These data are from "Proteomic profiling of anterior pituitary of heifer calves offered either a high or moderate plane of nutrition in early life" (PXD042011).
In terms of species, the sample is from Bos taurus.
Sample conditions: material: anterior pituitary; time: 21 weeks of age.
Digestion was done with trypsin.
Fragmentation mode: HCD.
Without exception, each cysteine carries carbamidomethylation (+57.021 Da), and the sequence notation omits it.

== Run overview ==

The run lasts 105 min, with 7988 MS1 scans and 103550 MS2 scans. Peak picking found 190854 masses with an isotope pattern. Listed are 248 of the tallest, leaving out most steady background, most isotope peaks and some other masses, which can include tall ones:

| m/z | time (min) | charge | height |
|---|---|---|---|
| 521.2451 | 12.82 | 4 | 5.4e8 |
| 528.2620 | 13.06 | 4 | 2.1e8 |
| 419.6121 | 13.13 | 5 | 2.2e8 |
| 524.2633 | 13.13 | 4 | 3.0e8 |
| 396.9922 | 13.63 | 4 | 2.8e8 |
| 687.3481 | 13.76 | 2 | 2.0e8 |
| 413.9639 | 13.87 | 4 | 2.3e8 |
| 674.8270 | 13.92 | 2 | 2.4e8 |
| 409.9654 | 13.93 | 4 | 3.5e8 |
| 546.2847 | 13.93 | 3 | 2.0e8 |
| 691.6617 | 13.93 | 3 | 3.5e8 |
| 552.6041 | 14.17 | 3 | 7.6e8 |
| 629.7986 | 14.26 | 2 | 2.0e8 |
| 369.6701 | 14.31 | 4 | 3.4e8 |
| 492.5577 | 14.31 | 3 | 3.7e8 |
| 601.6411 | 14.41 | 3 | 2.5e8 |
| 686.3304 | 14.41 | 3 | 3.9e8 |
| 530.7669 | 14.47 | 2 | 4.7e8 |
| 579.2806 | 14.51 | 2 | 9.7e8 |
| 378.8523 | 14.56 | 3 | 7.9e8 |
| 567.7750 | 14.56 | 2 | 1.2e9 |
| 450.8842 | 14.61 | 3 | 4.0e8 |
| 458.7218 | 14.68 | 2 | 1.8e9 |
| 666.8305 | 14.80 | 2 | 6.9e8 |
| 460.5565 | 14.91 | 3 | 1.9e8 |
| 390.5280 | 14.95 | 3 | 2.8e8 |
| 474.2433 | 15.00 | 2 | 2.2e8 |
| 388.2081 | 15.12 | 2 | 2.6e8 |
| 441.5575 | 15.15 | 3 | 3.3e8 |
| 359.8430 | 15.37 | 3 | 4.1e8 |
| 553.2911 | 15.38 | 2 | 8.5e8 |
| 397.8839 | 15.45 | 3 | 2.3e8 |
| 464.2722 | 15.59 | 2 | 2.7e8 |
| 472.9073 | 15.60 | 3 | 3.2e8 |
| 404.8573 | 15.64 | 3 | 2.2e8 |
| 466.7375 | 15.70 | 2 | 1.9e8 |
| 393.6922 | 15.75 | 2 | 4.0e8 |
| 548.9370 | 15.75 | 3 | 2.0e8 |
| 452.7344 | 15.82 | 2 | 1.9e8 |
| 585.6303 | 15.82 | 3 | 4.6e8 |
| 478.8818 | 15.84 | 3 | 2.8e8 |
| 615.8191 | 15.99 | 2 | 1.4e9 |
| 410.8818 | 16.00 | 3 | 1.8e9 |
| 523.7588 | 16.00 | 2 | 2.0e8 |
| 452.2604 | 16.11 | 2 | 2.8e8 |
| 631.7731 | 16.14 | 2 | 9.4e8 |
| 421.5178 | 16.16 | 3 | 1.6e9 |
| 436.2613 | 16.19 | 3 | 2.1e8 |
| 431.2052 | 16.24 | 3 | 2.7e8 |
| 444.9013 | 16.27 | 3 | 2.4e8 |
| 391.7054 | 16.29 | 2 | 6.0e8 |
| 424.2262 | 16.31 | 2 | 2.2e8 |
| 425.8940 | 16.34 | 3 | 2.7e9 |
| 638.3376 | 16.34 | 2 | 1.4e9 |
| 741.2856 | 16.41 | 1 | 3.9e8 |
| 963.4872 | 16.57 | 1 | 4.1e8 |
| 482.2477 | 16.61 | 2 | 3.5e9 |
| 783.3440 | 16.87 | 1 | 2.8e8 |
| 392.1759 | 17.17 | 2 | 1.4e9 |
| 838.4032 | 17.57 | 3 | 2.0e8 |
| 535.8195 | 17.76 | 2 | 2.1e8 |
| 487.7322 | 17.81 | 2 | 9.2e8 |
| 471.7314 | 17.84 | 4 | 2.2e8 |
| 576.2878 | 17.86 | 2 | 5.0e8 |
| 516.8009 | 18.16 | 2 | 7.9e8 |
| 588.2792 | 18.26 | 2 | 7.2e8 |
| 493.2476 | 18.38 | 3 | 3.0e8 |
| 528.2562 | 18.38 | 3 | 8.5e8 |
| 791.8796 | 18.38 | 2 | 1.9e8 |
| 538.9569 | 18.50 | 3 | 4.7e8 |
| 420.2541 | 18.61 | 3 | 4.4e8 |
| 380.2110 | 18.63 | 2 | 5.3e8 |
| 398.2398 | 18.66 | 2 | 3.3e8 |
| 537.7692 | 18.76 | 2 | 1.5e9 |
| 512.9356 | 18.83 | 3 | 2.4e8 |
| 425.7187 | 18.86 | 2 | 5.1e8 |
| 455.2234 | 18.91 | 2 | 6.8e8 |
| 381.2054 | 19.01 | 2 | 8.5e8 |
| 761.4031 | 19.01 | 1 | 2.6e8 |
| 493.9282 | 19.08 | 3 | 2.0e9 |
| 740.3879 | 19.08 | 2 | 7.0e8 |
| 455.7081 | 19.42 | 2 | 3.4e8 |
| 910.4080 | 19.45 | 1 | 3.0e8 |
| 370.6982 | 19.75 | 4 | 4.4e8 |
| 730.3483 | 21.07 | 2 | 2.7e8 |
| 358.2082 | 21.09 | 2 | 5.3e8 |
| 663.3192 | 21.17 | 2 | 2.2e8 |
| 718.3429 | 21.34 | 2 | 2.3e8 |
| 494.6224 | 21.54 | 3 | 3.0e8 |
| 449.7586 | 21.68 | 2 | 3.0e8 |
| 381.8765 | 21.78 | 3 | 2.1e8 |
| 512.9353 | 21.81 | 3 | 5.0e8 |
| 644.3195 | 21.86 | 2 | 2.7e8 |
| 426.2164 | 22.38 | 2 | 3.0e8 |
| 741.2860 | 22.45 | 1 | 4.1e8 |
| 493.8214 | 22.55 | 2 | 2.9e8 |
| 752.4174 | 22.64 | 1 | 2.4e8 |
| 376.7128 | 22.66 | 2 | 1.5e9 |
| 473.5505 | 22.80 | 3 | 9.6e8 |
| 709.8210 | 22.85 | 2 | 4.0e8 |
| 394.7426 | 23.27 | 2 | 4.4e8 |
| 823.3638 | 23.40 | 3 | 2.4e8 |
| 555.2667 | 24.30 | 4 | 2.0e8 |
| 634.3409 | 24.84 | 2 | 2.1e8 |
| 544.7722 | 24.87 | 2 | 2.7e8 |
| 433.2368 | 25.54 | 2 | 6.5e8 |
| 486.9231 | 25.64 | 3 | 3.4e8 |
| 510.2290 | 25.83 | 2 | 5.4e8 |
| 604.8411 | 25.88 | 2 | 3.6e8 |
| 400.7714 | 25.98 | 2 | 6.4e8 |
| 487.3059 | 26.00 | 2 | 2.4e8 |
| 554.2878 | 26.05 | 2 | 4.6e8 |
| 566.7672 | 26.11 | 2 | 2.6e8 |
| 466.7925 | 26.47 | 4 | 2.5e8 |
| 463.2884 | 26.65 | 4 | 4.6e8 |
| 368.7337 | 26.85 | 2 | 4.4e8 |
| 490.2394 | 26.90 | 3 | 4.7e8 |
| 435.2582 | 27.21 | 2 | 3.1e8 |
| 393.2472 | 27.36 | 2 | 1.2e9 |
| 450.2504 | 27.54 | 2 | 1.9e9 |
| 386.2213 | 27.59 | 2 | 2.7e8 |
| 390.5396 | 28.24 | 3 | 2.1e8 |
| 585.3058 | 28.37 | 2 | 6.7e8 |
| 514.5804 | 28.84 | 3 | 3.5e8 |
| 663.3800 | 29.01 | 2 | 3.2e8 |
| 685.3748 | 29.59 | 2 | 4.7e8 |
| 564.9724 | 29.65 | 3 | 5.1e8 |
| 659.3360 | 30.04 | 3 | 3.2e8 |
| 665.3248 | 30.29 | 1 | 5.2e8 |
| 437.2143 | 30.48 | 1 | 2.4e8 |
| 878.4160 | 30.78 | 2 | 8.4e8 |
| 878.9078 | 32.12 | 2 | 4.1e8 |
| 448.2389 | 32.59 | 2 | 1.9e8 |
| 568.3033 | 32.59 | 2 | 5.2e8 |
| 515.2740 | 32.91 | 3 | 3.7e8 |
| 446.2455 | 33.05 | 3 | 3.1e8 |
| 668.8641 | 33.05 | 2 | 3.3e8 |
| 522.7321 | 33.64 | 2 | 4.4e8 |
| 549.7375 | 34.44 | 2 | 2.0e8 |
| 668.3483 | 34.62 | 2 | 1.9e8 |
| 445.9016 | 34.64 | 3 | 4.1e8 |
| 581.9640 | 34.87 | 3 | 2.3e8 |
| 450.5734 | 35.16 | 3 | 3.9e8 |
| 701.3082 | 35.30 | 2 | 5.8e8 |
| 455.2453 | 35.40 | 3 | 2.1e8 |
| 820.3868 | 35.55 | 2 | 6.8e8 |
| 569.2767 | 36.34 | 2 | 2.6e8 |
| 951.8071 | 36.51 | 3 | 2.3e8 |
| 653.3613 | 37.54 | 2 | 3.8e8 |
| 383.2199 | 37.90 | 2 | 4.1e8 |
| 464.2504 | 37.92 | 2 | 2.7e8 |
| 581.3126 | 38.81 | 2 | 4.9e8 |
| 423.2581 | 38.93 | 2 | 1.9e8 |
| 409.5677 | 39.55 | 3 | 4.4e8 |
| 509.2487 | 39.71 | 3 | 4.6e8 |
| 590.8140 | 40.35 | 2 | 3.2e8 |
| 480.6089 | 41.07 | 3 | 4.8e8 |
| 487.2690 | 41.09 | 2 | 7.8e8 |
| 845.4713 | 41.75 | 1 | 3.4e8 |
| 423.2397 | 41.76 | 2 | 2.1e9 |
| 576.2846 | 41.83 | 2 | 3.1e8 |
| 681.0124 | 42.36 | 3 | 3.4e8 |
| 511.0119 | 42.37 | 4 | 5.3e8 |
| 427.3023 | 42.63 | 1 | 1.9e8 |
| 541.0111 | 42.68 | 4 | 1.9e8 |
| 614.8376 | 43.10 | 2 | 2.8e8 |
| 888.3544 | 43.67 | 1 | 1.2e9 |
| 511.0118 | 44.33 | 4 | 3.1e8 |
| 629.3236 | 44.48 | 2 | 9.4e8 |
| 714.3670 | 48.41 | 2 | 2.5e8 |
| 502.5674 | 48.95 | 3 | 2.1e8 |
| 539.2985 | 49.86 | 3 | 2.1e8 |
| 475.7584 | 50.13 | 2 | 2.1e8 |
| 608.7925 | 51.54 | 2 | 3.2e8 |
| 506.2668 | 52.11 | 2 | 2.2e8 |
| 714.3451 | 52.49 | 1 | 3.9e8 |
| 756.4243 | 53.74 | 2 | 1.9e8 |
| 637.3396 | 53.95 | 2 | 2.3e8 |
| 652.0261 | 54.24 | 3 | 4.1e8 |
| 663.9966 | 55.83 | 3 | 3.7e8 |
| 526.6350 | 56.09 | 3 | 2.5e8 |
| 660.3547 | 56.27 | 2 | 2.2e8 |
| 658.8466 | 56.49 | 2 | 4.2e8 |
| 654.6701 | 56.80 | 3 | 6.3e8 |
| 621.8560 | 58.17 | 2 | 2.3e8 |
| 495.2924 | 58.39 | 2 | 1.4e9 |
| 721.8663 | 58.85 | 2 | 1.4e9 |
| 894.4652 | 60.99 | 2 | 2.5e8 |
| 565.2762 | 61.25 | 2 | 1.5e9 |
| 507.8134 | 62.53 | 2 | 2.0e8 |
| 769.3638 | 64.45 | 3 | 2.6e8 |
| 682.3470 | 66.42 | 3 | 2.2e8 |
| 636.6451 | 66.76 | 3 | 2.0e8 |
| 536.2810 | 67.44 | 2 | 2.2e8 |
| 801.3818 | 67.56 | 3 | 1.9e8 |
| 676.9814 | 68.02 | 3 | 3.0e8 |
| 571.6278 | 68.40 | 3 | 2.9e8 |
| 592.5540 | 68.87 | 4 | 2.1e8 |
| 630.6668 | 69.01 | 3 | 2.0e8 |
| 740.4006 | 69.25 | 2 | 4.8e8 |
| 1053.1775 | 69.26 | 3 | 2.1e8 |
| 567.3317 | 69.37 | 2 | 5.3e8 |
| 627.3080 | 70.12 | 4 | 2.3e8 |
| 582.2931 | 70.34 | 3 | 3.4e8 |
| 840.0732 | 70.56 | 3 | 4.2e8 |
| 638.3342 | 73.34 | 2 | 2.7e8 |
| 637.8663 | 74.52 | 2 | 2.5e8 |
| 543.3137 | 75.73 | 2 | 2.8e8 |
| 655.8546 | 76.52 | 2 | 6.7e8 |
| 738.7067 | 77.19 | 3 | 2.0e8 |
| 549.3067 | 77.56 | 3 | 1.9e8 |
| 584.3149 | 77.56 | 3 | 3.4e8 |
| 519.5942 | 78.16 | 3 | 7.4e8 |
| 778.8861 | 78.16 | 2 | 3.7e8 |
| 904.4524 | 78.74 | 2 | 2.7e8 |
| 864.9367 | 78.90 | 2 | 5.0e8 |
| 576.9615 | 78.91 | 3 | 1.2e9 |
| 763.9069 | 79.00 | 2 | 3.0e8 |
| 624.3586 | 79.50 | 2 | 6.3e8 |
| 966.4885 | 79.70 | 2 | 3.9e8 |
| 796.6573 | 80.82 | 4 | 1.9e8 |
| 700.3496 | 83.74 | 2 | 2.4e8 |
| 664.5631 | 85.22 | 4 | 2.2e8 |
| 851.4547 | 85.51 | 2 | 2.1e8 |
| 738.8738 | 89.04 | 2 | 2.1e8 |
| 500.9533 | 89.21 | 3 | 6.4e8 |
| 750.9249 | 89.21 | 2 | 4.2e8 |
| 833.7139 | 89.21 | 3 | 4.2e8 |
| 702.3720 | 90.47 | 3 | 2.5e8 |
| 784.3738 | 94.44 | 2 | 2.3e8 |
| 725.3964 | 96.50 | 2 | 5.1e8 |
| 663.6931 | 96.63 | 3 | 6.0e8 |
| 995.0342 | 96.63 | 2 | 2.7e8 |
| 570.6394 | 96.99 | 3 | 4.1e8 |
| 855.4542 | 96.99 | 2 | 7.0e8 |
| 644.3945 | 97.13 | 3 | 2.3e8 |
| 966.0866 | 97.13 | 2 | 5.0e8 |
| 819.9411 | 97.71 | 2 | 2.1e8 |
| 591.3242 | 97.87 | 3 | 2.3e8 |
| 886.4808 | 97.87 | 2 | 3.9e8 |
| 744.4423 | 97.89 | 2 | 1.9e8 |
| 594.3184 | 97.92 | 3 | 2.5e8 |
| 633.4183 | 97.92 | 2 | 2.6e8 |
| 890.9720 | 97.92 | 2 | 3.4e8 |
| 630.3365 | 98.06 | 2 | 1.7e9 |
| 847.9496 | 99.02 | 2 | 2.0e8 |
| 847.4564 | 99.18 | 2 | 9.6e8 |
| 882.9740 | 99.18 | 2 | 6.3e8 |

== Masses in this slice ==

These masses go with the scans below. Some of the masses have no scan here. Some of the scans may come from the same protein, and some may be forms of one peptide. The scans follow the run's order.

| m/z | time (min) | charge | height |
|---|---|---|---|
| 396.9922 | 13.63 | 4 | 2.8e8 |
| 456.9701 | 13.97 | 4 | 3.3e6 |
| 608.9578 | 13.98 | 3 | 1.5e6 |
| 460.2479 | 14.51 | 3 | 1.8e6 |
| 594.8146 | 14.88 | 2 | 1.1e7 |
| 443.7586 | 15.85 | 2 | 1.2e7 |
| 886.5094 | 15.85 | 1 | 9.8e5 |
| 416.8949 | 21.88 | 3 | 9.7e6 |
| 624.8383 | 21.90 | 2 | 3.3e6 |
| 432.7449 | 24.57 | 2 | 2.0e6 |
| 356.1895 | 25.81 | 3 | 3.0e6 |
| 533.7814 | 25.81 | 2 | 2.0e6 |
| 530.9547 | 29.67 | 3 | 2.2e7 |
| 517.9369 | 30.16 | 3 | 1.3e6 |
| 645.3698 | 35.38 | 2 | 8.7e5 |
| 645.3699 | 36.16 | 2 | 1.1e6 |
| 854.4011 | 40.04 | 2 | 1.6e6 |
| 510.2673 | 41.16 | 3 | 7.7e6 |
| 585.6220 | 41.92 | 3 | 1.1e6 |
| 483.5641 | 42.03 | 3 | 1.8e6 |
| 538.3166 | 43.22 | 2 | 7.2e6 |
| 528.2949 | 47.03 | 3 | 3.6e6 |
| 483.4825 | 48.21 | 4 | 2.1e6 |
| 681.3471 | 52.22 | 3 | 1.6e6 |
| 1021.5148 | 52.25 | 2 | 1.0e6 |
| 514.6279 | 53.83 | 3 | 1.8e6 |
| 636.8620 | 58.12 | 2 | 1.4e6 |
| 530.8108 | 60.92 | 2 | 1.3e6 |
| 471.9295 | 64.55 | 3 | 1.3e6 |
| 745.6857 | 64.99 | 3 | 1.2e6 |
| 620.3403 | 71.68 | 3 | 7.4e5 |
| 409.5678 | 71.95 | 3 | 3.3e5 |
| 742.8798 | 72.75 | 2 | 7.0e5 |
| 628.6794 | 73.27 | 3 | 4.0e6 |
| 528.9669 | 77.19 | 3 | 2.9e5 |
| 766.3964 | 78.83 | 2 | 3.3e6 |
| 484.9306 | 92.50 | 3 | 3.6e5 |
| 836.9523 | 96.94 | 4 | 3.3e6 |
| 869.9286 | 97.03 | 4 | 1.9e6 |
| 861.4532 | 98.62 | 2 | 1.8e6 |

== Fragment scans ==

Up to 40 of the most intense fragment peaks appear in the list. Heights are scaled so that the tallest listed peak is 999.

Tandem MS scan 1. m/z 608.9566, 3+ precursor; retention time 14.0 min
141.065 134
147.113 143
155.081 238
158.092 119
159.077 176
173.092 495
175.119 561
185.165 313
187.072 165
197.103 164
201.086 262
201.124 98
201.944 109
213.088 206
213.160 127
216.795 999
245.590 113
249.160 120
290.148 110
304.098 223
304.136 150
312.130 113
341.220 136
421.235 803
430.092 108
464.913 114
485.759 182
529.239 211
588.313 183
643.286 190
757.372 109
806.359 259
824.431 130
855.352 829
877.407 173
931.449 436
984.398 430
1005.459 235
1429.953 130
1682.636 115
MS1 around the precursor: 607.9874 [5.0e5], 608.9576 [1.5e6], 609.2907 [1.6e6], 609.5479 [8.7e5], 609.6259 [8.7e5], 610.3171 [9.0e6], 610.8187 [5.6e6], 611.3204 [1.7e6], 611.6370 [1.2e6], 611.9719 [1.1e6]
Proposed peptide: GRDAENPDEPREGINR - 0.90
Protein: RAB3 GTPase activating non-catalytic protein subunit 2 (RAB3GAP2, A0AAA9T768)
What each peak is:
mz,ion
158.092,y1-NH3
159.077,int. DA-CO
173.092,int. AE-CO
175.119,y1
187.072,int. DA
197.103,b2-NH3
201.086,int. AE
213.088,int. PD
312.130,b3-NH3
421.235,y7++
485.759,y8++
529.239,b5
588.313,y5
643.286,b6
806.359,y14++
824.431,y7-NH3
855.352,b8
984.398,b9

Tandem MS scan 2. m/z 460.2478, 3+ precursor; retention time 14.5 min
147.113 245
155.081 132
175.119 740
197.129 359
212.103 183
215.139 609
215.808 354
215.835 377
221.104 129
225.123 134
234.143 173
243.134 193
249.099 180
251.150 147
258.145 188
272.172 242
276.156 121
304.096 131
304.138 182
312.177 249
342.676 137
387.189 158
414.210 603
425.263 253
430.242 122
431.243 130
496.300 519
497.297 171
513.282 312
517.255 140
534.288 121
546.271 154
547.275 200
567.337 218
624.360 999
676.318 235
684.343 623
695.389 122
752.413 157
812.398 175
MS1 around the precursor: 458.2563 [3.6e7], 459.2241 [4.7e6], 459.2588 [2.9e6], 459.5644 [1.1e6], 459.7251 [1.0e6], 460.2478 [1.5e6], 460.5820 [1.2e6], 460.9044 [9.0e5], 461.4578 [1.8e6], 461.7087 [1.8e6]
Proposed peptide: RGAEVNGAGAALHR - 0.99
Protein: Protein tyrosine phosphatase receptor type N2 (PTPRN2, F1MDF8)
What each peak is:
mz,ion
175.119,y1
251.150,int. LH
312.177,y2
342.676,b7++
414.210,b4
425.263,y3
496.300,y4
513.282,b5
534.288,b12++
567.337,y5
624.360,y6
684.343,b7
695.389,y7
752.413,y8
812.398,b9

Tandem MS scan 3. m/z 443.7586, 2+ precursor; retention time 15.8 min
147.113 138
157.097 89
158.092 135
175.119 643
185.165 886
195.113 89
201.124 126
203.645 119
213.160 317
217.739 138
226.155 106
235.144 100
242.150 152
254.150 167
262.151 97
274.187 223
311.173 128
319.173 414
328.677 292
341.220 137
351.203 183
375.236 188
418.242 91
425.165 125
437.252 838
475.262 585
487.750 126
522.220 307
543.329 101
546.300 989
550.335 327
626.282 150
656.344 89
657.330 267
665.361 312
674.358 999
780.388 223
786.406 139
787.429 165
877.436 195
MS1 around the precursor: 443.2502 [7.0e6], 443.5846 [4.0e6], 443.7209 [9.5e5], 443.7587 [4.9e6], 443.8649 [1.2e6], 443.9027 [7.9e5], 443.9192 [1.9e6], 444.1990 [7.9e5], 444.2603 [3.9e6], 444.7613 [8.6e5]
Proposed peptide: VLQAGVGSR - 0.99
Protein: Protein tyrosine phosphatase receptor type N2 (PTPRN2, F1MDF8)
What each peak is:
mz,ion
157.097,int. GV
158.092,y1-NH3
175.119,y1
185.165,a2
213.160,b2
242.150,int. LQ
262.151,y2
319.173,y3
328.677,y7-H2O++
341.220,b3
418.242,y4
475.262,y5
546.300,y6
550.335,b6-H2O
656.344,y7-H2O
657.330,y7-NH3
674.358,y7

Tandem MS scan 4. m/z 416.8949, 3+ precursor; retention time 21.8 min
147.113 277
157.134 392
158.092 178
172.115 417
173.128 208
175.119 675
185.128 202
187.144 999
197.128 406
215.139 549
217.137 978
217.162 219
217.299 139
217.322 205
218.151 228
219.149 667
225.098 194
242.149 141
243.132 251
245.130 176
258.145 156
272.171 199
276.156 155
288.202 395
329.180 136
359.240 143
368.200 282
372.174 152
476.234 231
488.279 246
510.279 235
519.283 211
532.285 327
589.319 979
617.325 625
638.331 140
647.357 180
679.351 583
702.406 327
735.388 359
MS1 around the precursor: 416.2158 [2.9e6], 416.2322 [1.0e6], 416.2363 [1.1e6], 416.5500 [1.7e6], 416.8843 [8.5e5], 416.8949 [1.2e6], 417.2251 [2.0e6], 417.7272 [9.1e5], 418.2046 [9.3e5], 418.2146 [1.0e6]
Proposed peptide: ELASLPQTHPR - 0.99
Protein: Protein tyrosine phosphatase receptor type N2 (PTPRN2, F1MDF8)
What each peak is:
mz,ion
158.092,y1-NH3
175.119,y1
215.139,a2
243.132,b2
272.171,y2
368.200,y6++
510.279,y4
638.331,y5
735.388,y6

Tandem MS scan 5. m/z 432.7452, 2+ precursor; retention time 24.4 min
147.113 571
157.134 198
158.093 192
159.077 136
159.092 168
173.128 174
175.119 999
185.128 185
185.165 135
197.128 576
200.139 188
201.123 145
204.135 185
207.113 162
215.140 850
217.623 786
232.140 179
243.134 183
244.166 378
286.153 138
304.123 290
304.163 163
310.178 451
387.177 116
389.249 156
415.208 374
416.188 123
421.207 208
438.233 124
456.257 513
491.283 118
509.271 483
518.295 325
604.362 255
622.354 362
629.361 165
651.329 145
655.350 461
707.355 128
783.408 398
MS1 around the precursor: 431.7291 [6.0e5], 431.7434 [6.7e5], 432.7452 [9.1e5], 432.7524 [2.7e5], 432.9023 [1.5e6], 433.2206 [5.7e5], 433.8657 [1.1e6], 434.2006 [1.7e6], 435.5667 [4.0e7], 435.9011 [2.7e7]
Proposed peptide: EILAQYK - 0.98
Protein: Sulfite oxidase, mitochondrial (SUOX, Q3MHX0)
What each peak is:
mz,ion
147.113,y1
215.140,a2
243.134,b2
310.178,y2
421.207,y3-NH3
438.233,y3
509.271,y4
622.354,y5
Likely interfering peptide: IEASLQHEITR (3+, m/z 432.90): y1 175.119, y3 389.249, y4 518.295, y5 655.350, y6 783.408

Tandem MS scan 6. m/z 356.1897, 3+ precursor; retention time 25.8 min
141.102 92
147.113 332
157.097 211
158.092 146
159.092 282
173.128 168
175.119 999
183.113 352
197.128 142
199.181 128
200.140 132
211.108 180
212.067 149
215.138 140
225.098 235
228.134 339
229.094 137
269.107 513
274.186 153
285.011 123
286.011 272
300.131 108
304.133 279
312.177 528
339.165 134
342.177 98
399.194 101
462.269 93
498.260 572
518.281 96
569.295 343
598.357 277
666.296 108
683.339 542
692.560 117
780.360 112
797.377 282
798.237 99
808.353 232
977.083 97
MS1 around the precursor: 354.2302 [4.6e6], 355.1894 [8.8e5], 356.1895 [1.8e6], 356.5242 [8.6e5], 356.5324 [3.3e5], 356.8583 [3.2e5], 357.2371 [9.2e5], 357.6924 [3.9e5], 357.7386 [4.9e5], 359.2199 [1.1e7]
Proposed peptide: GVLNNAWHR - 0.99
Protein: Sulfite oxidase, mitochondrial (SUOX, Q3MHX0)
What each peak is:
mz,ion
157.097,b2
158.092,y1-NH3
159.092,W immonium
175.119,y1
200.140,int. LN-CO
228.134,int. LN
229.094,int. NN
300.131,int. NNA
312.177,y2
342.177,y5++
399.194,y6++
498.260,b5
683.339,y5
780.360,y6-NH3
797.377,y6

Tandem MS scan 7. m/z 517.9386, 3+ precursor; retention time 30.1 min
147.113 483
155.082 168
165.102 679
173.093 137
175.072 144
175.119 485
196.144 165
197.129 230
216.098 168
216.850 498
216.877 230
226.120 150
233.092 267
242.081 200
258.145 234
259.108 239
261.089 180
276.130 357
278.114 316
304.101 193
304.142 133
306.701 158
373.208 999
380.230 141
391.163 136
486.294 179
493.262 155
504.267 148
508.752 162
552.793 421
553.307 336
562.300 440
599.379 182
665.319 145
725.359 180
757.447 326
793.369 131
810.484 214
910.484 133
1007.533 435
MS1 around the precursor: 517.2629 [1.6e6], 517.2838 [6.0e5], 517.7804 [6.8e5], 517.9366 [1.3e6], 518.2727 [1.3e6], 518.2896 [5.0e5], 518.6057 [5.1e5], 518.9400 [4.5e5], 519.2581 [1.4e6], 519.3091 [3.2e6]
Proposed peptide: FQTAPPGKYPNGFK - 0.99
Protein: Mitochondrial carnitine/acylcarnitine carrier protein (SLC25A20, Q3SZA4)
What each peak is:
mz,ion
147.113,y1
259.108,b2-NH3
276.130,b2
380.230,int. PPGK
504.267,y9++
552.793,y10++
562.300,y5
725.359,y6
910.484,y8
1007.533,y9

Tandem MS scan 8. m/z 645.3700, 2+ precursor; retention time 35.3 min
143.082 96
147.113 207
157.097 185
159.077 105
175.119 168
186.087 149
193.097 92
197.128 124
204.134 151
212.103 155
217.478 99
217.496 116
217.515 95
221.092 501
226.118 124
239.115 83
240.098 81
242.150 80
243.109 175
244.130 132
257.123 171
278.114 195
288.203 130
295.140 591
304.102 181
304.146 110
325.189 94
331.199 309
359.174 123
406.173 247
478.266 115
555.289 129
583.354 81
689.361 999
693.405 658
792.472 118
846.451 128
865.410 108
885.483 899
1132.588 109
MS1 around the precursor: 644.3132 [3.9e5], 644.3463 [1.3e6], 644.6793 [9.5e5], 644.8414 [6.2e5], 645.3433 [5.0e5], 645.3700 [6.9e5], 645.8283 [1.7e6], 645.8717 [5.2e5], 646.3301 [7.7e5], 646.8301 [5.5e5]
Proposed peptide: LGAGAQVPPGPGLR - 0.90
Protein: Protein tyrosine phosphatase receptor type N2 (PTPRN2, F1MDF8)
What each peak is:
mz,ion
175.119,y1
242.150,b3
288.203,y2
693.405,y7
792.472,y8
Likely interfering peptide: YGGQPVPNFPSK (2+, m/z 645.83): y1 147.113, b2 221.092, b3 278.114, y3 331.199, b4 406.173, y4 478.266, y6 689.361, y8 885.483

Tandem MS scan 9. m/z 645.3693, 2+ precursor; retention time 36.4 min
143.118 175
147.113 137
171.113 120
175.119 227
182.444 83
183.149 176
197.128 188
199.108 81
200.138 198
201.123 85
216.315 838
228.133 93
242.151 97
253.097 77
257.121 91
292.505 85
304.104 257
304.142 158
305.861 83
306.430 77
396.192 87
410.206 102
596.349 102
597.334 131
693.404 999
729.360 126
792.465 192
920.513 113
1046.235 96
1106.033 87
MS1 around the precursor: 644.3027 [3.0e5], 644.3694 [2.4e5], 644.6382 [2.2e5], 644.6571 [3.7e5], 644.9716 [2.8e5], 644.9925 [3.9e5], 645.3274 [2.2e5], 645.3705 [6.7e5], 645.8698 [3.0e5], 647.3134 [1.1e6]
The same precursor as scan 8. Recurring here: scan 8's b3, y1, y7 and y8.
Proposed peptide: LGAGAQVPPGPGLR - 0.99
Protein: Protein tyrosine phosphatase receptor type N2 (PTPRN2, F1MDF8)
What each peak is:
mz,ion
143.118,a2
171.113,b2
175.119,y1
197.128,int. VP
200.138,int. QV-CO
228.133,int. QV
242.151,b3
257.121,int. GAQ
596.349,y6
597.334,b7
693.404,y7
792.465,y8

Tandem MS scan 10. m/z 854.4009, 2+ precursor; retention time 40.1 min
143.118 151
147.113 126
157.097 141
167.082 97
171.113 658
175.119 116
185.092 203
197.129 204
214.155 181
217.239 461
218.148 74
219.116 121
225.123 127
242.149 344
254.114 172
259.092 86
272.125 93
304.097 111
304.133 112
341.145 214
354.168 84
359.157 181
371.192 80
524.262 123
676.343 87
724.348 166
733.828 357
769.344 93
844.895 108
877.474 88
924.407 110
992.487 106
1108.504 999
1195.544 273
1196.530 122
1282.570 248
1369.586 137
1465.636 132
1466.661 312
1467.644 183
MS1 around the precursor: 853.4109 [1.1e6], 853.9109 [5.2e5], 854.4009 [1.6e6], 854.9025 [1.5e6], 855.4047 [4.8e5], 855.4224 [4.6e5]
Proposed peptide: VAAPSSSPSAEAEYWR - 0.99
Protein: ARFGEF family member 3 (ARFGEF3, E1BPS4)
What each peak is:
mz,ion
143.118,a2
157.097,int. PS-CO
167.082,int. PS-H2O
171.113,b2
175.119,y1
185.092,int. PS
214.155,a3
242.149,b3
254.114,int. PSS-H2O
272.125,int. PSS
359.157,int. PSSS
524.262,y3
724.348,y5
733.828,y13++
769.344,y14++
924.407,y7
1108.504,y9
1195.544,y10
1282.570,y11
1369.586,y12
1466.661,y13

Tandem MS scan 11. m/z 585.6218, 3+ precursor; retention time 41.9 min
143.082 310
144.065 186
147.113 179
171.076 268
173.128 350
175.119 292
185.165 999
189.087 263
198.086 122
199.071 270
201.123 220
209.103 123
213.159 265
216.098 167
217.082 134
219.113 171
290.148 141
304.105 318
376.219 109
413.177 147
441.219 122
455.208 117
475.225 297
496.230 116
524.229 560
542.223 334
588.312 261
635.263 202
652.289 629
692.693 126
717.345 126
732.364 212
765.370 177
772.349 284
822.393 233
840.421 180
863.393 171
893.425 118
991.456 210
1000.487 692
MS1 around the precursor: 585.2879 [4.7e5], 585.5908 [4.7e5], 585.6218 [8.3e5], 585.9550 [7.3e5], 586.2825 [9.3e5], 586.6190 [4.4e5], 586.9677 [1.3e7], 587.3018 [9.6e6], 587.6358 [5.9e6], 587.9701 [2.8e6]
Proposed peptide: VLSSEHTPWELGNER with an M+1 precursor - 0.90
Protein: ARFGEF family member 3 (ARFGEF3, E1BPS4)
What each peak is:
mz,ion
175.119,y1
185.165,a2
213.159,b2
475.225,y4
588.312,y5
717.345,y6
1000.487,y8

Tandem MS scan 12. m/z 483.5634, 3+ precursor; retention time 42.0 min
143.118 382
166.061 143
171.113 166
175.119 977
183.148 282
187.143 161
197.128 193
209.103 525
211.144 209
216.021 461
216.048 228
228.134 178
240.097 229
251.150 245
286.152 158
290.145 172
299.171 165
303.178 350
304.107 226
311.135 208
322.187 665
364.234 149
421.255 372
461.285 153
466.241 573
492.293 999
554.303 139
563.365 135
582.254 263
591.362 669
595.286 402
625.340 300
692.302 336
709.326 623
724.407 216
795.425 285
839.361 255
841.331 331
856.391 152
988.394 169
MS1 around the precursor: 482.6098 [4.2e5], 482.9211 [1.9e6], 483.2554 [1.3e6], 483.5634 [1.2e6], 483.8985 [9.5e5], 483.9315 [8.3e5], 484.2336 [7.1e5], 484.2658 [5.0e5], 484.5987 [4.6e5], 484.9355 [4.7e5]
Proposed peptide: PLIHFGSDYEDR - 0.99
Protein: Major prion protein (PRNP, P10279)
What each peak is:
mz,ion
175.119,y1
183.148,a2
211.144,b2
290.145,y2
461.285,b4
582.254,y4
841.331,y7
988.394,y8
Likely interfering peptide: AHLVAVFNEYQR (3+, m/z 482.92): b2 209.103, y2 303.178, b3 322.187, b4 421.255, y3 466.241, b5 492.293, b6 591.362, y4 595.286, y5 709.326, y6 856.391

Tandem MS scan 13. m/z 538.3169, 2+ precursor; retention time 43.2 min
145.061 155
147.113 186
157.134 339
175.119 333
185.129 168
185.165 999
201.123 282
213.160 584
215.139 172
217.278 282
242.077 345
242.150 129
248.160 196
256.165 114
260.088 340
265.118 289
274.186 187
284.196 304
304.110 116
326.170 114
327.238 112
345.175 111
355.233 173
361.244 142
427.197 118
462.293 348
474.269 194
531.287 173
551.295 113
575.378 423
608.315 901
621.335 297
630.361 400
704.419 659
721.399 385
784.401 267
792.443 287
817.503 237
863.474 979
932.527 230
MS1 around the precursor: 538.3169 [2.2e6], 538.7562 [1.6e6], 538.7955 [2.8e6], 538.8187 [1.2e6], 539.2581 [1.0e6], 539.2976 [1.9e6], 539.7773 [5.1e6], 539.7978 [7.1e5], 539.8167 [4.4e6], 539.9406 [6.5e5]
Proposed peptide: LVAALGAYAAR - 0.99
Protein: Protein tyrosine phosphatase receptor type N2 (PTPRN2, F1MDF8)
What each peak is:
mz,ion
157.134,int. AL-CO
175.119,y1
185.129,int. AL
185.165,a2
213.160,b2
242.150,int. VAA
256.165,int. AAL
284.196,b3
327.238,a4
355.233,b4
551.295,y5
608.315,y6
721.399,y7
792.443,y8
863.474,y9
Likely interfering peptide: GSDLEITLTK (2+, m/z 538.80): b2 145.061, y1 147.113, y2 248.160, b3 260.088, y3 361.244, y4 462.293, y5 575.378, y6 704.419, y7 817.503, y8 932.527

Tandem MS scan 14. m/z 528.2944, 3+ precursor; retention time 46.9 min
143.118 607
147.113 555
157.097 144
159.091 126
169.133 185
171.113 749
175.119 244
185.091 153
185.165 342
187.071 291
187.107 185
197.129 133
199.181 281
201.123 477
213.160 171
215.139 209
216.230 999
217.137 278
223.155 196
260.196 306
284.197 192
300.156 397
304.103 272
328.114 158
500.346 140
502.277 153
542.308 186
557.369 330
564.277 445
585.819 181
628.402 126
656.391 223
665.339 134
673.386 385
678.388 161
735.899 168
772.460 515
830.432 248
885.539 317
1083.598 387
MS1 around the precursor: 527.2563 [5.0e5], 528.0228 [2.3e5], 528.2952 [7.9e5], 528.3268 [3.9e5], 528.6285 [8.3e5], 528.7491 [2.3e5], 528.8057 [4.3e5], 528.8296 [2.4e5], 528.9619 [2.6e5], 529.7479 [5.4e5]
Proposed peptide: IGELSPDDKAPSILK - 0.99
Protein: Sulfite oxidase, mitochondrial (SUOX, Q3MHX0)
What each peak is:
mz,ion
143.118,a2
147.113,y1
171.113,b2
260.196,y2
300.156,b3
328.114,int. PDD
542.308,y10++
557.369,y5
585.819,y11++
628.402,y6
1083.598,y10
Likely interfering peptide: AVIVLNEGIK (2+, m/z 528.33): b3 284.197, y6 673.386, y7 772.460, y8 885.539

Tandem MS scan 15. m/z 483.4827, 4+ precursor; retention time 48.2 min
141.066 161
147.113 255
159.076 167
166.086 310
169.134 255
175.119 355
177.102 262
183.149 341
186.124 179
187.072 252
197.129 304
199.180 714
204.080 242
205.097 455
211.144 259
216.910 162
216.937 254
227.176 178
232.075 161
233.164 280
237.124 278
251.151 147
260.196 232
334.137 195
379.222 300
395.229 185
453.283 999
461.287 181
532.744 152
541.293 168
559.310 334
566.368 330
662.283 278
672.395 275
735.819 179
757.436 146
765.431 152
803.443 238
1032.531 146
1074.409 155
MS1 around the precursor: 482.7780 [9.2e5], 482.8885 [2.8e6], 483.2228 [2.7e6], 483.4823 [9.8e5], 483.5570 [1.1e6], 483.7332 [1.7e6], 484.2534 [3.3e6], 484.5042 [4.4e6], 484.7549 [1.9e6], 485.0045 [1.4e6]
Relative to scan 12, this peptide measures about 482.23 Da heavier. Recurring here: that scan's b2, b4 and y1.
Proposed peptide: PLIHFGSDYEDRYYR - 0.90
Protein: Major prion protein (PRNP, P10279)
What each peak is:
mz,ion
175.119,y1
183.149,a2
211.144,b2
461.287,b4
532.744,y7++
662.283,y10++
735.819,y11++

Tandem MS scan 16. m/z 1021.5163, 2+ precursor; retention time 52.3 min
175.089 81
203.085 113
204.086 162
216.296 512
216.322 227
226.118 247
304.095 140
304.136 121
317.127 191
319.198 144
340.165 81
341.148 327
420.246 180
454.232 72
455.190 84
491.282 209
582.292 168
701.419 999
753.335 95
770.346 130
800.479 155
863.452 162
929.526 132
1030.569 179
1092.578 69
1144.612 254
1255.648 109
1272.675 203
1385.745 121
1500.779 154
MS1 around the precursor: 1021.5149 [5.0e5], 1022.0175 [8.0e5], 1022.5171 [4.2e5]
Proposed peptide: AMNPQDLQNTEVPIATTAK - 0.99
Protein: RAB3 GTPase activating non-catalytic protein subunit 2 (RAB3GAP2, A0AAA9T768)
What each peak is:
mz,ion
175.089,a2
203.085,b2
226.118,int. PQ
317.127,b3
319.198,y3
420.246,y4
454.232,int. PQDL
455.190,int. NPQD
491.282,y5
701.419,y7
753.335,b7-NH3
770.346,b7
800.479,y8
863.452,y16++
929.526,y9
1030.569,y10
1144.612,y11
1255.648,y12-NH3
1272.675,y12
1385.745,y13
1500.779,y14

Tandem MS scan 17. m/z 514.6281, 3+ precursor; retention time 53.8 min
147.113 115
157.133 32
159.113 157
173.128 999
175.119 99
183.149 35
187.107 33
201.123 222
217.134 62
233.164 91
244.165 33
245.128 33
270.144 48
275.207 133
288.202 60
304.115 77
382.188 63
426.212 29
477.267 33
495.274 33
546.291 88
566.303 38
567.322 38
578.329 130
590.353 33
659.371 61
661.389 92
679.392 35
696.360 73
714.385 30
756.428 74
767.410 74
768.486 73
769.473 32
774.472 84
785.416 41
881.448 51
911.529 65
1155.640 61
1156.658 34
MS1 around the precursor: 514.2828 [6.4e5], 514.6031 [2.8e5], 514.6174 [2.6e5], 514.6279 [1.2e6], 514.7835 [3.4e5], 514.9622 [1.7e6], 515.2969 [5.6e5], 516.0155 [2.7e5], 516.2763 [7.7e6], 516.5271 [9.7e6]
Proposed peptide: TVSVPFHLALSDKK - 0.99
Protein: RAB3 GTPase activating non-catalytic protein subunit 2 (RAB3GAP2, A0AAA9T768)
What each peak is:
mz,ion
147.113,y1
173.128,a2
187.107,y3-NH3++
201.123,b2
217.134,int. PF-CO
245.128,int. PF
270.144,b3-H2O
275.207,y2
382.188,int. PFH
477.267,y4
495.274,int. PFHL
578.329,y10++
590.353,y5
661.389,y6
679.392,int. PFHLAL
774.472,y7
911.529,y8

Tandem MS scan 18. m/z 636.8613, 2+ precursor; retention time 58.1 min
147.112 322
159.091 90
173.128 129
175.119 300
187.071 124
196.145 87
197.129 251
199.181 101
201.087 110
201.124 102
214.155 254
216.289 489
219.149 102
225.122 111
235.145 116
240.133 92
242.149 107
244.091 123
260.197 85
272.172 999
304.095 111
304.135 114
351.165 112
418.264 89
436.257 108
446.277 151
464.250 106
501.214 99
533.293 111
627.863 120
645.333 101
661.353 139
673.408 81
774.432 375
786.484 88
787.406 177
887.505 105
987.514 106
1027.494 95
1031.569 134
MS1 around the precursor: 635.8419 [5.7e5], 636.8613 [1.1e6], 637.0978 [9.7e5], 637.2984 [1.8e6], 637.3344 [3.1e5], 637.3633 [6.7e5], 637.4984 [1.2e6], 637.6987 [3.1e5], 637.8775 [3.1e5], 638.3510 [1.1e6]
Proposed peptide: QLGSILQDSLAK - 0.99
Protein: Pericentriolar material 1 (PCM1, A0A3Q1LX22)
What each peak is:
mz,ion
147.112,y1
201.124,y2-NH3
214.155,a2
225.122,b2-NH3
242.149,b2
418.264,y4
533.293,y5
661.353,y6
774.432,y7
1031.569,y10

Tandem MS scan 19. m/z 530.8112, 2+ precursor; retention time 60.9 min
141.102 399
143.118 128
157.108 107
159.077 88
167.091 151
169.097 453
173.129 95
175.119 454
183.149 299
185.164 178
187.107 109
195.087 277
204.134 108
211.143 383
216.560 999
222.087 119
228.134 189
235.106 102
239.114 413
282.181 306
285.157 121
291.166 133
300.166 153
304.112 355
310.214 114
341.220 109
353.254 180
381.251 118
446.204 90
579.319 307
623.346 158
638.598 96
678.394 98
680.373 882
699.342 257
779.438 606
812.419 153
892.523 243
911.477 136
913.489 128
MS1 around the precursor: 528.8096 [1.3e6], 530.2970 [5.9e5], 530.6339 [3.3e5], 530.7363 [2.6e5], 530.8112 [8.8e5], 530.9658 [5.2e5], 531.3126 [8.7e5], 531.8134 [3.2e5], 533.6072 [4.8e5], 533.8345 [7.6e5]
Proposed peptide: APLVGFSLTR - 0.99
Protein: Protein GPR108 (GPR108, Q148L1)
What each peak is:
mz,ion
141.102,a2
157.108,y1-H2O
169.097,b2
175.119,y1
282.181,b3
310.214,int. PLV
353.254,a4
381.251,b4
623.346,y5
680.373,y6
779.438,y7
892.523,y8

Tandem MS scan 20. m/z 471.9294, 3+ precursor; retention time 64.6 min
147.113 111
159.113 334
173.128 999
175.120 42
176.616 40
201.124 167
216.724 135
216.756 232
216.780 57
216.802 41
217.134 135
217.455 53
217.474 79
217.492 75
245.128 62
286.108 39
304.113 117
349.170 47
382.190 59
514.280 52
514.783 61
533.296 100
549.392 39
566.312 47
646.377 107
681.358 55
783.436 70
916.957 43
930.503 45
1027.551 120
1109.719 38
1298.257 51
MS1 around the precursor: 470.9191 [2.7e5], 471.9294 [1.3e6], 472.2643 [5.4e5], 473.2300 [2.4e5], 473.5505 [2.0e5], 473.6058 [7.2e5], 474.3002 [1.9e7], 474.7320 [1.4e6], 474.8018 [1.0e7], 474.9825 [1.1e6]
Compared with scan 17, the neutral mass is about 128.10 Da lighter. Shared peaks include that scan's b2 and y1. Shifted by that mass, divided by the ion's charge: that scan's y4 to 349.170 (y3 here), y6 to 533.296 (y5 here), y7 to 646.377 (y6 here), y8 to 783.436 (y7 here), y10++ to 514.280 (y9++ here).
Proposed peptide: TVSVPFHLALSDK - 0.99
Protein: RAB3 GTPase activating non-catalytic protein subunit 2 (RAB3GAP2, A0AAA9T768)
What each peak is:
mz,ion
147.113,y1
173.128,a2
201.124,b2
217.134,int. PF-CO
245.128,int. PF
349.170,y3
382.190,int. PFH
514.280,y9++
514.783,y9++ iso1
533.296,y5
566.312,int. PFHLA
646.377,y6
783.436,y7
930.503,y8
1027.551,y9

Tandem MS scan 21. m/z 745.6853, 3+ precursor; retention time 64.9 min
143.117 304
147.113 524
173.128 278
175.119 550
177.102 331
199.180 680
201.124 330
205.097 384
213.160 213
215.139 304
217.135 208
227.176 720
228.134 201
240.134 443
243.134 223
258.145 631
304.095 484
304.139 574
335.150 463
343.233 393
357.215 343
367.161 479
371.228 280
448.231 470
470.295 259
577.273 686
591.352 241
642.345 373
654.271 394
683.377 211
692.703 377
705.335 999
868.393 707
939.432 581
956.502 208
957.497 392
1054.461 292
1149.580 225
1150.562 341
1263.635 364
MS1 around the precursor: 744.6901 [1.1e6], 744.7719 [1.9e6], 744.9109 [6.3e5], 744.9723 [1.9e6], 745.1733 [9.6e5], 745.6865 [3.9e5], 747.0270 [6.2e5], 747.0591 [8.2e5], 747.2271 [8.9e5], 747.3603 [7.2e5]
Proposed peptide: LSGLVGDPGPDATDAYQELCR with an M+1 precursor - 0.99
Protein: Protein tyrosine phosphatase receptor type N2 (PTPRN2, F1MDF8)
What each peak is:
mz,ion
173.128,a2
175.119,y1
201.124,b2
213.160,int. LV
215.139,int. EL-CO
240.134,b3-H2O
243.134,int. EL
258.145,b3
335.150,y2
343.233,a4
357.215,int. SGLV
367.161,int. DPGP
371.228,b4
448.231,y3
470.295,b5
577.273,y4
642.345,b7
705.335,y5
868.393,y6
939.432,y7
1054.461,y8

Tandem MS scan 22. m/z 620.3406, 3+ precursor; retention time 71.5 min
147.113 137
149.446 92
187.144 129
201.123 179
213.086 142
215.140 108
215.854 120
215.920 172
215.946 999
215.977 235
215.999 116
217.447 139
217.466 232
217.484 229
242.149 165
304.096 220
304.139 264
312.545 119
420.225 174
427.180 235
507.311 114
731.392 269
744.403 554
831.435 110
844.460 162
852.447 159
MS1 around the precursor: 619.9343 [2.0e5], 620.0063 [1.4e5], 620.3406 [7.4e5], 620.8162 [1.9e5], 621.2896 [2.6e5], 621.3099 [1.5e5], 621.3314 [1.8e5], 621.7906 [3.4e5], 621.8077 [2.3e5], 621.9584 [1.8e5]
Proposed peptide: LHGFIYLQAAPQVCLK with an M+1 precursor - 0.90
Protein: Deoxyguanosine kinase (DGUOK, Q2KIN2)
What each peak is:
mz,ion
147.113,y1
420.225,y3
731.392,b6
744.403,y6
844.460,b7

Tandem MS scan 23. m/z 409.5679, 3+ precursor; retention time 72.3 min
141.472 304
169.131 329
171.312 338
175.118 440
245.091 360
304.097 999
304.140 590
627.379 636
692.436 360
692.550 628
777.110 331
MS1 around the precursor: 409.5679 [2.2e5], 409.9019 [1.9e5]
Proposed peptide: GLLFVPPNVDR - 0.35
Protein: Leucine-rich repeat and fibronectin type-III domain-containing protein 4 (LRFN4, F1MJL8), if the peptide is right
What each peak is:
mz,ion
175.118,y1
627.379,b6

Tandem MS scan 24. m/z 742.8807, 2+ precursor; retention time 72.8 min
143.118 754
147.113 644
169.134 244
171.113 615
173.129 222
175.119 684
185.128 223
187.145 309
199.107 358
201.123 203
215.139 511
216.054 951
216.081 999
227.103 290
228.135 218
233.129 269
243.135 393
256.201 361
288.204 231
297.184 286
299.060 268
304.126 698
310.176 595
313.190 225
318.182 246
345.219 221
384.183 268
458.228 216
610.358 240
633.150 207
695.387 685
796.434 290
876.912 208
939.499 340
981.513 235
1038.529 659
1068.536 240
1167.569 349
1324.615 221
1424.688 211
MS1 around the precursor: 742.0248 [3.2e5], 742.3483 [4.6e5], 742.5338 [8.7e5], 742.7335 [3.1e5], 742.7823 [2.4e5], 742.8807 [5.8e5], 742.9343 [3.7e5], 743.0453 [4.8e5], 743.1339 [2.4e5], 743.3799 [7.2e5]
Proposed peptide: LGFEGGQTPFYLR - 0.99
Protein: Large ribosomal subunit protein uL15m (MRPL15, Q0VC21)
What each peak is:
mz,ion
143.118,a2
171.113,b2
175.119,y1
288.204,y2
318.182,b3
695.387,y5
796.434,y6
981.513,y8
1038.529,y9
1167.569,y10

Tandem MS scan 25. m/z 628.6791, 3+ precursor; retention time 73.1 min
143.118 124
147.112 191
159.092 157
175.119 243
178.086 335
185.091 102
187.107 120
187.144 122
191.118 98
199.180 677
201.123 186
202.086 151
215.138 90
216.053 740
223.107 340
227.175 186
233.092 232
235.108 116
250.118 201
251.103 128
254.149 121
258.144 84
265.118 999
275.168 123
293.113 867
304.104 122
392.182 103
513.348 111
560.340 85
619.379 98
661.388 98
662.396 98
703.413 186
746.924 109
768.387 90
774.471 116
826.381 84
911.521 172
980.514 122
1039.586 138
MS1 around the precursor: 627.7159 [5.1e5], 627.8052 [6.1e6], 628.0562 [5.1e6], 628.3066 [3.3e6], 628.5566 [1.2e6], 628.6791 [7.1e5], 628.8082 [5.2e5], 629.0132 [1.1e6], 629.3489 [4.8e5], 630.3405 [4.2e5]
Proposed peptide: YEVSPGVLQHLTATLQK - 0.99
Protein: Protein tyrosine phosphatase receptor type N2 (PTPRN2, F1MDF8)
What each peak is:
mz,ion
147.112,y1
254.149,int. PGV
258.144,y2-NH3
265.118,a2
275.168,y2
293.113,b2
392.182,b3
560.340,y5
661.388,y6
703.413,y13++
746.924,y14++
774.471,y7
911.521,y8
1039.586,y9

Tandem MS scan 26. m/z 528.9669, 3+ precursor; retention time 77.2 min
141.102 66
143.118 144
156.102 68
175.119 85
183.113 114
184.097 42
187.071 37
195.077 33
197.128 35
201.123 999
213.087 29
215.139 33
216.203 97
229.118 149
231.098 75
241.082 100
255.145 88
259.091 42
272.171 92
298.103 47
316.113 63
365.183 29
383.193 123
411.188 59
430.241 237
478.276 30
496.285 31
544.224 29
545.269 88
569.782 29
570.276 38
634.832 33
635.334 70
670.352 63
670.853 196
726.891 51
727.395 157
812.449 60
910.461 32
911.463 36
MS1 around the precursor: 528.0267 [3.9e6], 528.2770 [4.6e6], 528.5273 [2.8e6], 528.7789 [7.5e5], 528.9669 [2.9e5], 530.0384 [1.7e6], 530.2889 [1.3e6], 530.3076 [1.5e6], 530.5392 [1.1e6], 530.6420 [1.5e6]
Proposed peptide: RLPEINLDGVVGFR - 0.60
Protein: Chromosome 25 C16orf89 homolog (C25H16orf89, F1N2J8), if the peptide is right
What each peak is:
mz,ion
175.119,y1
478.276,y4
496.285,b4

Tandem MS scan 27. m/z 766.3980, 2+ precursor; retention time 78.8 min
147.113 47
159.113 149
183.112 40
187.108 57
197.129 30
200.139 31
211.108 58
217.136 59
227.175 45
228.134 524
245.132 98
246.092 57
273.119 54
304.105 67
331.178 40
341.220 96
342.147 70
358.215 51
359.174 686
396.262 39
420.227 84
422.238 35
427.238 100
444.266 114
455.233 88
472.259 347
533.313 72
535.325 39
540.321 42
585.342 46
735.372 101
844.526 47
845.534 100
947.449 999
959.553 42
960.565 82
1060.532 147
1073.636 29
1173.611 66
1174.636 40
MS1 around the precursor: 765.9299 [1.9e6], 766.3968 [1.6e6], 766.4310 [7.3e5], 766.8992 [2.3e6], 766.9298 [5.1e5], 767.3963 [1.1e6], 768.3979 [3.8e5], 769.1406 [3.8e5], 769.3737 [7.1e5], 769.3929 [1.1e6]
Proposed peptide: LNMLIPDSDLCLK - 0.99
Protein: GDNF family receptor alpha-3 (GFRA3, A0AAF6DMG7)
What each peak is:
mz,ion
147.113,y1
200.139,a2
211.108,b2-NH3
217.136,int. ML-CO
227.175,int. LI
228.134,b2
245.132,int. ML
246.092,int. NM
331.178,a3
342.147,b3-NH3
358.215,int. MLI
359.174,b3
420.227,y3
444.266,a4
455.233,b4-NH3
472.259,b4
533.313,y4
585.342,b5
735.372,y6
947.449,y8
1060.532,y9
1173.611,y10
Likely interfering peptide: SVGNTIDPVILFQK (2+, m/z 765.93): b2 187.108, y3 422.238, y4 535.325, y7 844.526, y8 959.553

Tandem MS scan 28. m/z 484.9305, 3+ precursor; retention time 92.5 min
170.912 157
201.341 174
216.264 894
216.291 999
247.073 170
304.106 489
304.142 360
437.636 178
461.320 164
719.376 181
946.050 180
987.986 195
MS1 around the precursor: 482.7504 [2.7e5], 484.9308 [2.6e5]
Proposed peptide: SGTYVLIDMVLNK - 0.60
Protein: Protein tyrosine phosphatase receptor type N2 (PTPRN2, F1MDF8), if the peptide is right
What each peak is:
mz,ion
719.376,y6

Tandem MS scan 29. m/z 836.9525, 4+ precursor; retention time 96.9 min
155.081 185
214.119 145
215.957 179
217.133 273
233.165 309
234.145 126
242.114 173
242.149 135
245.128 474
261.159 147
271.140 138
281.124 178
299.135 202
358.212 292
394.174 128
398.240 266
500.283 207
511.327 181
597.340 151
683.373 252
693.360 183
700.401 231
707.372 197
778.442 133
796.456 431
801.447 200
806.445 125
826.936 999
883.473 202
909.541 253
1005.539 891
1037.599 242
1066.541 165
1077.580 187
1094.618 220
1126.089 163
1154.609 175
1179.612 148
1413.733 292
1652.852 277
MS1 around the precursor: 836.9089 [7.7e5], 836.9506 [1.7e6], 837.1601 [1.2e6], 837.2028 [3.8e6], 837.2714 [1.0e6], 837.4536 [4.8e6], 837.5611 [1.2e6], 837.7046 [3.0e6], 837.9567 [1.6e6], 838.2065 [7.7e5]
Proposed peptide: LGVQLGDLLQGPGSPFLPAAPHLTEPFKTESK - 0.90
Protein: Protein tyrosine phosphatase receptor type N2 (PTPRN2, F1MDF8)
What each peak is:
mz,ion
155.081,int. GP
217.133,int. PF-CO
233.165,int. FL-CO
234.145,y2
242.114,int. PGS
242.149,int. QL
245.128,int. PF
261.159,int. FL
299.135,int. GPGS
358.212,int. PFL
398.240,b4
511.327,b5
597.340,int. PFLPAA
683.373,b7
707.372,y12++
778.442,b8-H2O
796.456,b8
826.936,y15++
883.473,y16++
909.541,b9
1005.539,y18++
1037.599,b10
1066.541,y9
1094.618,b11
1126.089,y21++
1154.609,y22++
1413.733,y12
1652.852,y15

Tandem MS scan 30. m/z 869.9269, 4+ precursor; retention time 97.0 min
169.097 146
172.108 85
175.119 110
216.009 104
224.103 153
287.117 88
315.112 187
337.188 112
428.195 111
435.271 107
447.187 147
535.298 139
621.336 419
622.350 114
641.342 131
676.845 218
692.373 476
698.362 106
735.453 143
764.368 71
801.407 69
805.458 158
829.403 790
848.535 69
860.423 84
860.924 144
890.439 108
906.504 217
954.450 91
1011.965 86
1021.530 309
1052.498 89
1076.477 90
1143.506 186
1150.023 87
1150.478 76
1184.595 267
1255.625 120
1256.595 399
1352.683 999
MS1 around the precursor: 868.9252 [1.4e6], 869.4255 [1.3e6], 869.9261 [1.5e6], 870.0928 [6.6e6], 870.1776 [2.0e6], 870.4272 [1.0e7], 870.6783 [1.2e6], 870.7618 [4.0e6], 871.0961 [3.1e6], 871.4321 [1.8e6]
Proposed peptide: TRPLPGLLGCLFEDGLCRPAETCVNDGVFGR - 0.90
Protein: Protein tyrosine phosphatase receptor type N2 (PTPRN2, F1MDF8)
What each peak is:
mz,ion
175.119,y1
535.298,y5
735.453,b7
764.368,y7
848.535,b8
954.450,y17++
1011.965,y18++
1076.477,y19++
1150.023,y20++

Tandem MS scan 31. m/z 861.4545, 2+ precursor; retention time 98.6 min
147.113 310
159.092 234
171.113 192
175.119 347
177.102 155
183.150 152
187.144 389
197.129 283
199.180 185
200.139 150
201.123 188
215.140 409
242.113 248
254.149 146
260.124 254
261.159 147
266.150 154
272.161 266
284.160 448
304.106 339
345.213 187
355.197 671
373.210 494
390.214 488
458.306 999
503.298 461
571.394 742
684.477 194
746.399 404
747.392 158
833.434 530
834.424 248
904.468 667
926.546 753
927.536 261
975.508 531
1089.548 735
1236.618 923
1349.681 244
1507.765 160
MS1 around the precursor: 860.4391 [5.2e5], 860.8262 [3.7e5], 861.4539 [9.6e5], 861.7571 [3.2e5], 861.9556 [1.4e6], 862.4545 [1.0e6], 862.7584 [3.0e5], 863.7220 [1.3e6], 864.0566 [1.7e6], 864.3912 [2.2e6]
Proposed peptide: LTSALFNAASGWLGWK - 0.99
Protein: RAB3 GTPase activating non-catalytic protein subunit 2 (RAB3GAP2, A0AAA9T768)
What each peak is:
mz,ion
147.113,y1
159.092,W immonium
171.113,int. LG
187.144,a2
197.129,b2-H2O
215.140,b2
242.113,int. TSA-H2O
254.149,int. SAL-H2O
260.124,int. TSA
261.159,int. LF
272.161,int. SAL
284.160,b3-H2O
345.213,a4
355.197,b4-H2O
373.210,b4
390.214,y3
503.298,y4
746.399,y6
833.434,y7
904.468,y8
975.508,y9
1089.548,y10
1236.618,y11
1507.765,y14

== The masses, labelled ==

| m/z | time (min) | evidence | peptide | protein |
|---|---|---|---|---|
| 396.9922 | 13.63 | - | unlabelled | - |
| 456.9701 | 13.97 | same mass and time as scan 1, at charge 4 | GRDAENPDEPREGINR | RAB3GAP2 |
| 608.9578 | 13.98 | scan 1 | GRDAENPDEPREGINR | RAB3GAP2 |
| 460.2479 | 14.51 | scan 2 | RGAEVNGAGAALHR | PTPRN2 |
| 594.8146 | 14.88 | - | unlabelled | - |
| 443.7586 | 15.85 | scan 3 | VLQAGVGSR | PTPRN2 |
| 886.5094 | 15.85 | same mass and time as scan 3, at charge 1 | VLQAGVGSR | PTPRN2 |
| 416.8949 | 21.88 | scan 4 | ELASLPQTHPR | PTPRN2 |
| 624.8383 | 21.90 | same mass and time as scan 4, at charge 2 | ELASLPQTHPR | PTPRN2 |
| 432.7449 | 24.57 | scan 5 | EILAQYK | SUOX |
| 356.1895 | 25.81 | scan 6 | GVLNNAWHR | SUOX |
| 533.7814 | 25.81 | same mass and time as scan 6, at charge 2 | GVLNNAWHR | SUOX |
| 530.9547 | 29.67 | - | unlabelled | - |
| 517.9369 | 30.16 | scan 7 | FQTAPPGKYPNGFK | SLC25A20 |
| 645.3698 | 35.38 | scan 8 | LGAGAQVPPGPGLR | PTPRN2 |
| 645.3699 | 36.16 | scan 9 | LGAGAQVPPGPGLR | PTPRN2 |
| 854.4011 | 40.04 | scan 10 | VAAPSSSPSAEAEYWR | ARFGEF3 |
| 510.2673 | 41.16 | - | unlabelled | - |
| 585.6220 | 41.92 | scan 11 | VLSSEHTPWELGNER with an M+1 precursor | ARFGEF3 |
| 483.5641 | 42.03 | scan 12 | PLIHFGSDYEDR | PRNP |
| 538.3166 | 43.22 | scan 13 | LVAALGAYAAR | PTPRN2 |
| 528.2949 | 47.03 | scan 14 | IGELSPDDKAPSILK | SUOX |
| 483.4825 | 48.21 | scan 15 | PLIHFGSDYEDRYYR | PRNP |
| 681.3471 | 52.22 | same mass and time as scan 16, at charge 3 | AMNPQDLQNTEVPIATTAK | RAB3GAP2 |
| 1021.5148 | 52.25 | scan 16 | AMNPQDLQNTEVPIATTAK | RAB3GAP2 |
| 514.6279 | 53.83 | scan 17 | TVSVPFHLALSDKK | RAB3GAP2 |
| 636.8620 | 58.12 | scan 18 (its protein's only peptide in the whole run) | QLGSILQDSLAK | PCM1 (rests on one peptide) |
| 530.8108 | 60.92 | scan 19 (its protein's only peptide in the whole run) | APLVGFSLTR | GPR108 (rests on one peptide) |
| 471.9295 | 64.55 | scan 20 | TVSVPFHLALSDK | RAB3GAP2 |
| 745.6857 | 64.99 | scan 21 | LSGLVGDPGPDATDAYQELCR with an M+1 precursor | PTPRN2 |
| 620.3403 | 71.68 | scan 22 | LHGFIYLQAAPQVCLK with an M+1 precursor | DGUOK |
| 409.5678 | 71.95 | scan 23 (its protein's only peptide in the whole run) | GLLFVPPNVDR (only a guess) | LRFN4, if the peptide is right (rests on one peptide) |
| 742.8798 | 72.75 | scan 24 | LGFEGGQTPFYLR | MRPL15 |
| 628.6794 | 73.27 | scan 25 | YEVSPGVLQHLTATLQK | PTPRN2 |
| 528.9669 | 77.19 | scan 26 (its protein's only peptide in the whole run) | RLPEINLDGVVGFR (uncertain) | C25H16orf89, if the peptide is right (rests on one peptide) |
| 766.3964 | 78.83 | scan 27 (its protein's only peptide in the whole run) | LNMLIPDSDLCLK | GFRA3 (rests on one peptide) |
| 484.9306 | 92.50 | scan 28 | SGTYVLIDMVLNK (uncertain) | PTPRN2, if the peptide is right |
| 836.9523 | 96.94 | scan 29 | LGVQLGDLLQGPGSPFLPAAPHLTEPFKTESK | PTPRN2 |
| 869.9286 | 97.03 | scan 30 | TRPLPGLLGCLFEDGLCRPAETCVNDGVFGR | PTPRN2 |
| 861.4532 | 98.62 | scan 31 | LTSALFNAASGWLGWK | RAB3GAP2 |

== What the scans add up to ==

- Scans 1, 16, 17, 20 and 31: 5 peptides of RAB3 GTPase activating non-catalytic protein subunit 2 (RAB3GAP2, A0AAA9T768). These scans cover residues 341-356, 537-550, 965-980 and 1344-1362 of its 1396 residues.
- Scans 2, 3, 4, 8, 9, 13, 21, 25, 29 and 30: 9 peptides of Protein tyrosine phosphatase receptor type N2 (PTPRN2, F1MDF8). These scans cover residues 29-59, 71-87, 107-117, 239-249, 354-367, 389-420, 471-484, 572-580 and 634-654 of its 998 residues. Scan 28 may belong here too.
- Scans 5, 6 and 14: 3 peptides of Sulfite oxidase, mitochondrial (SUOX, Q3MHX0). These scans cover residues 152-173 and 532-540 of its 547 residues.
- Scans 10 and 11: 2 peptides of ARFGEF family member 3 (ARFGEF3, E1BPS4). These scans cover residues 485-499 and 1644-1659 of its 2176 residues.
- Scans 12 and 15: 2 peptides of Major prion protein (PRNP, P10279). These scans cover residues 148-162 of its 264 residues.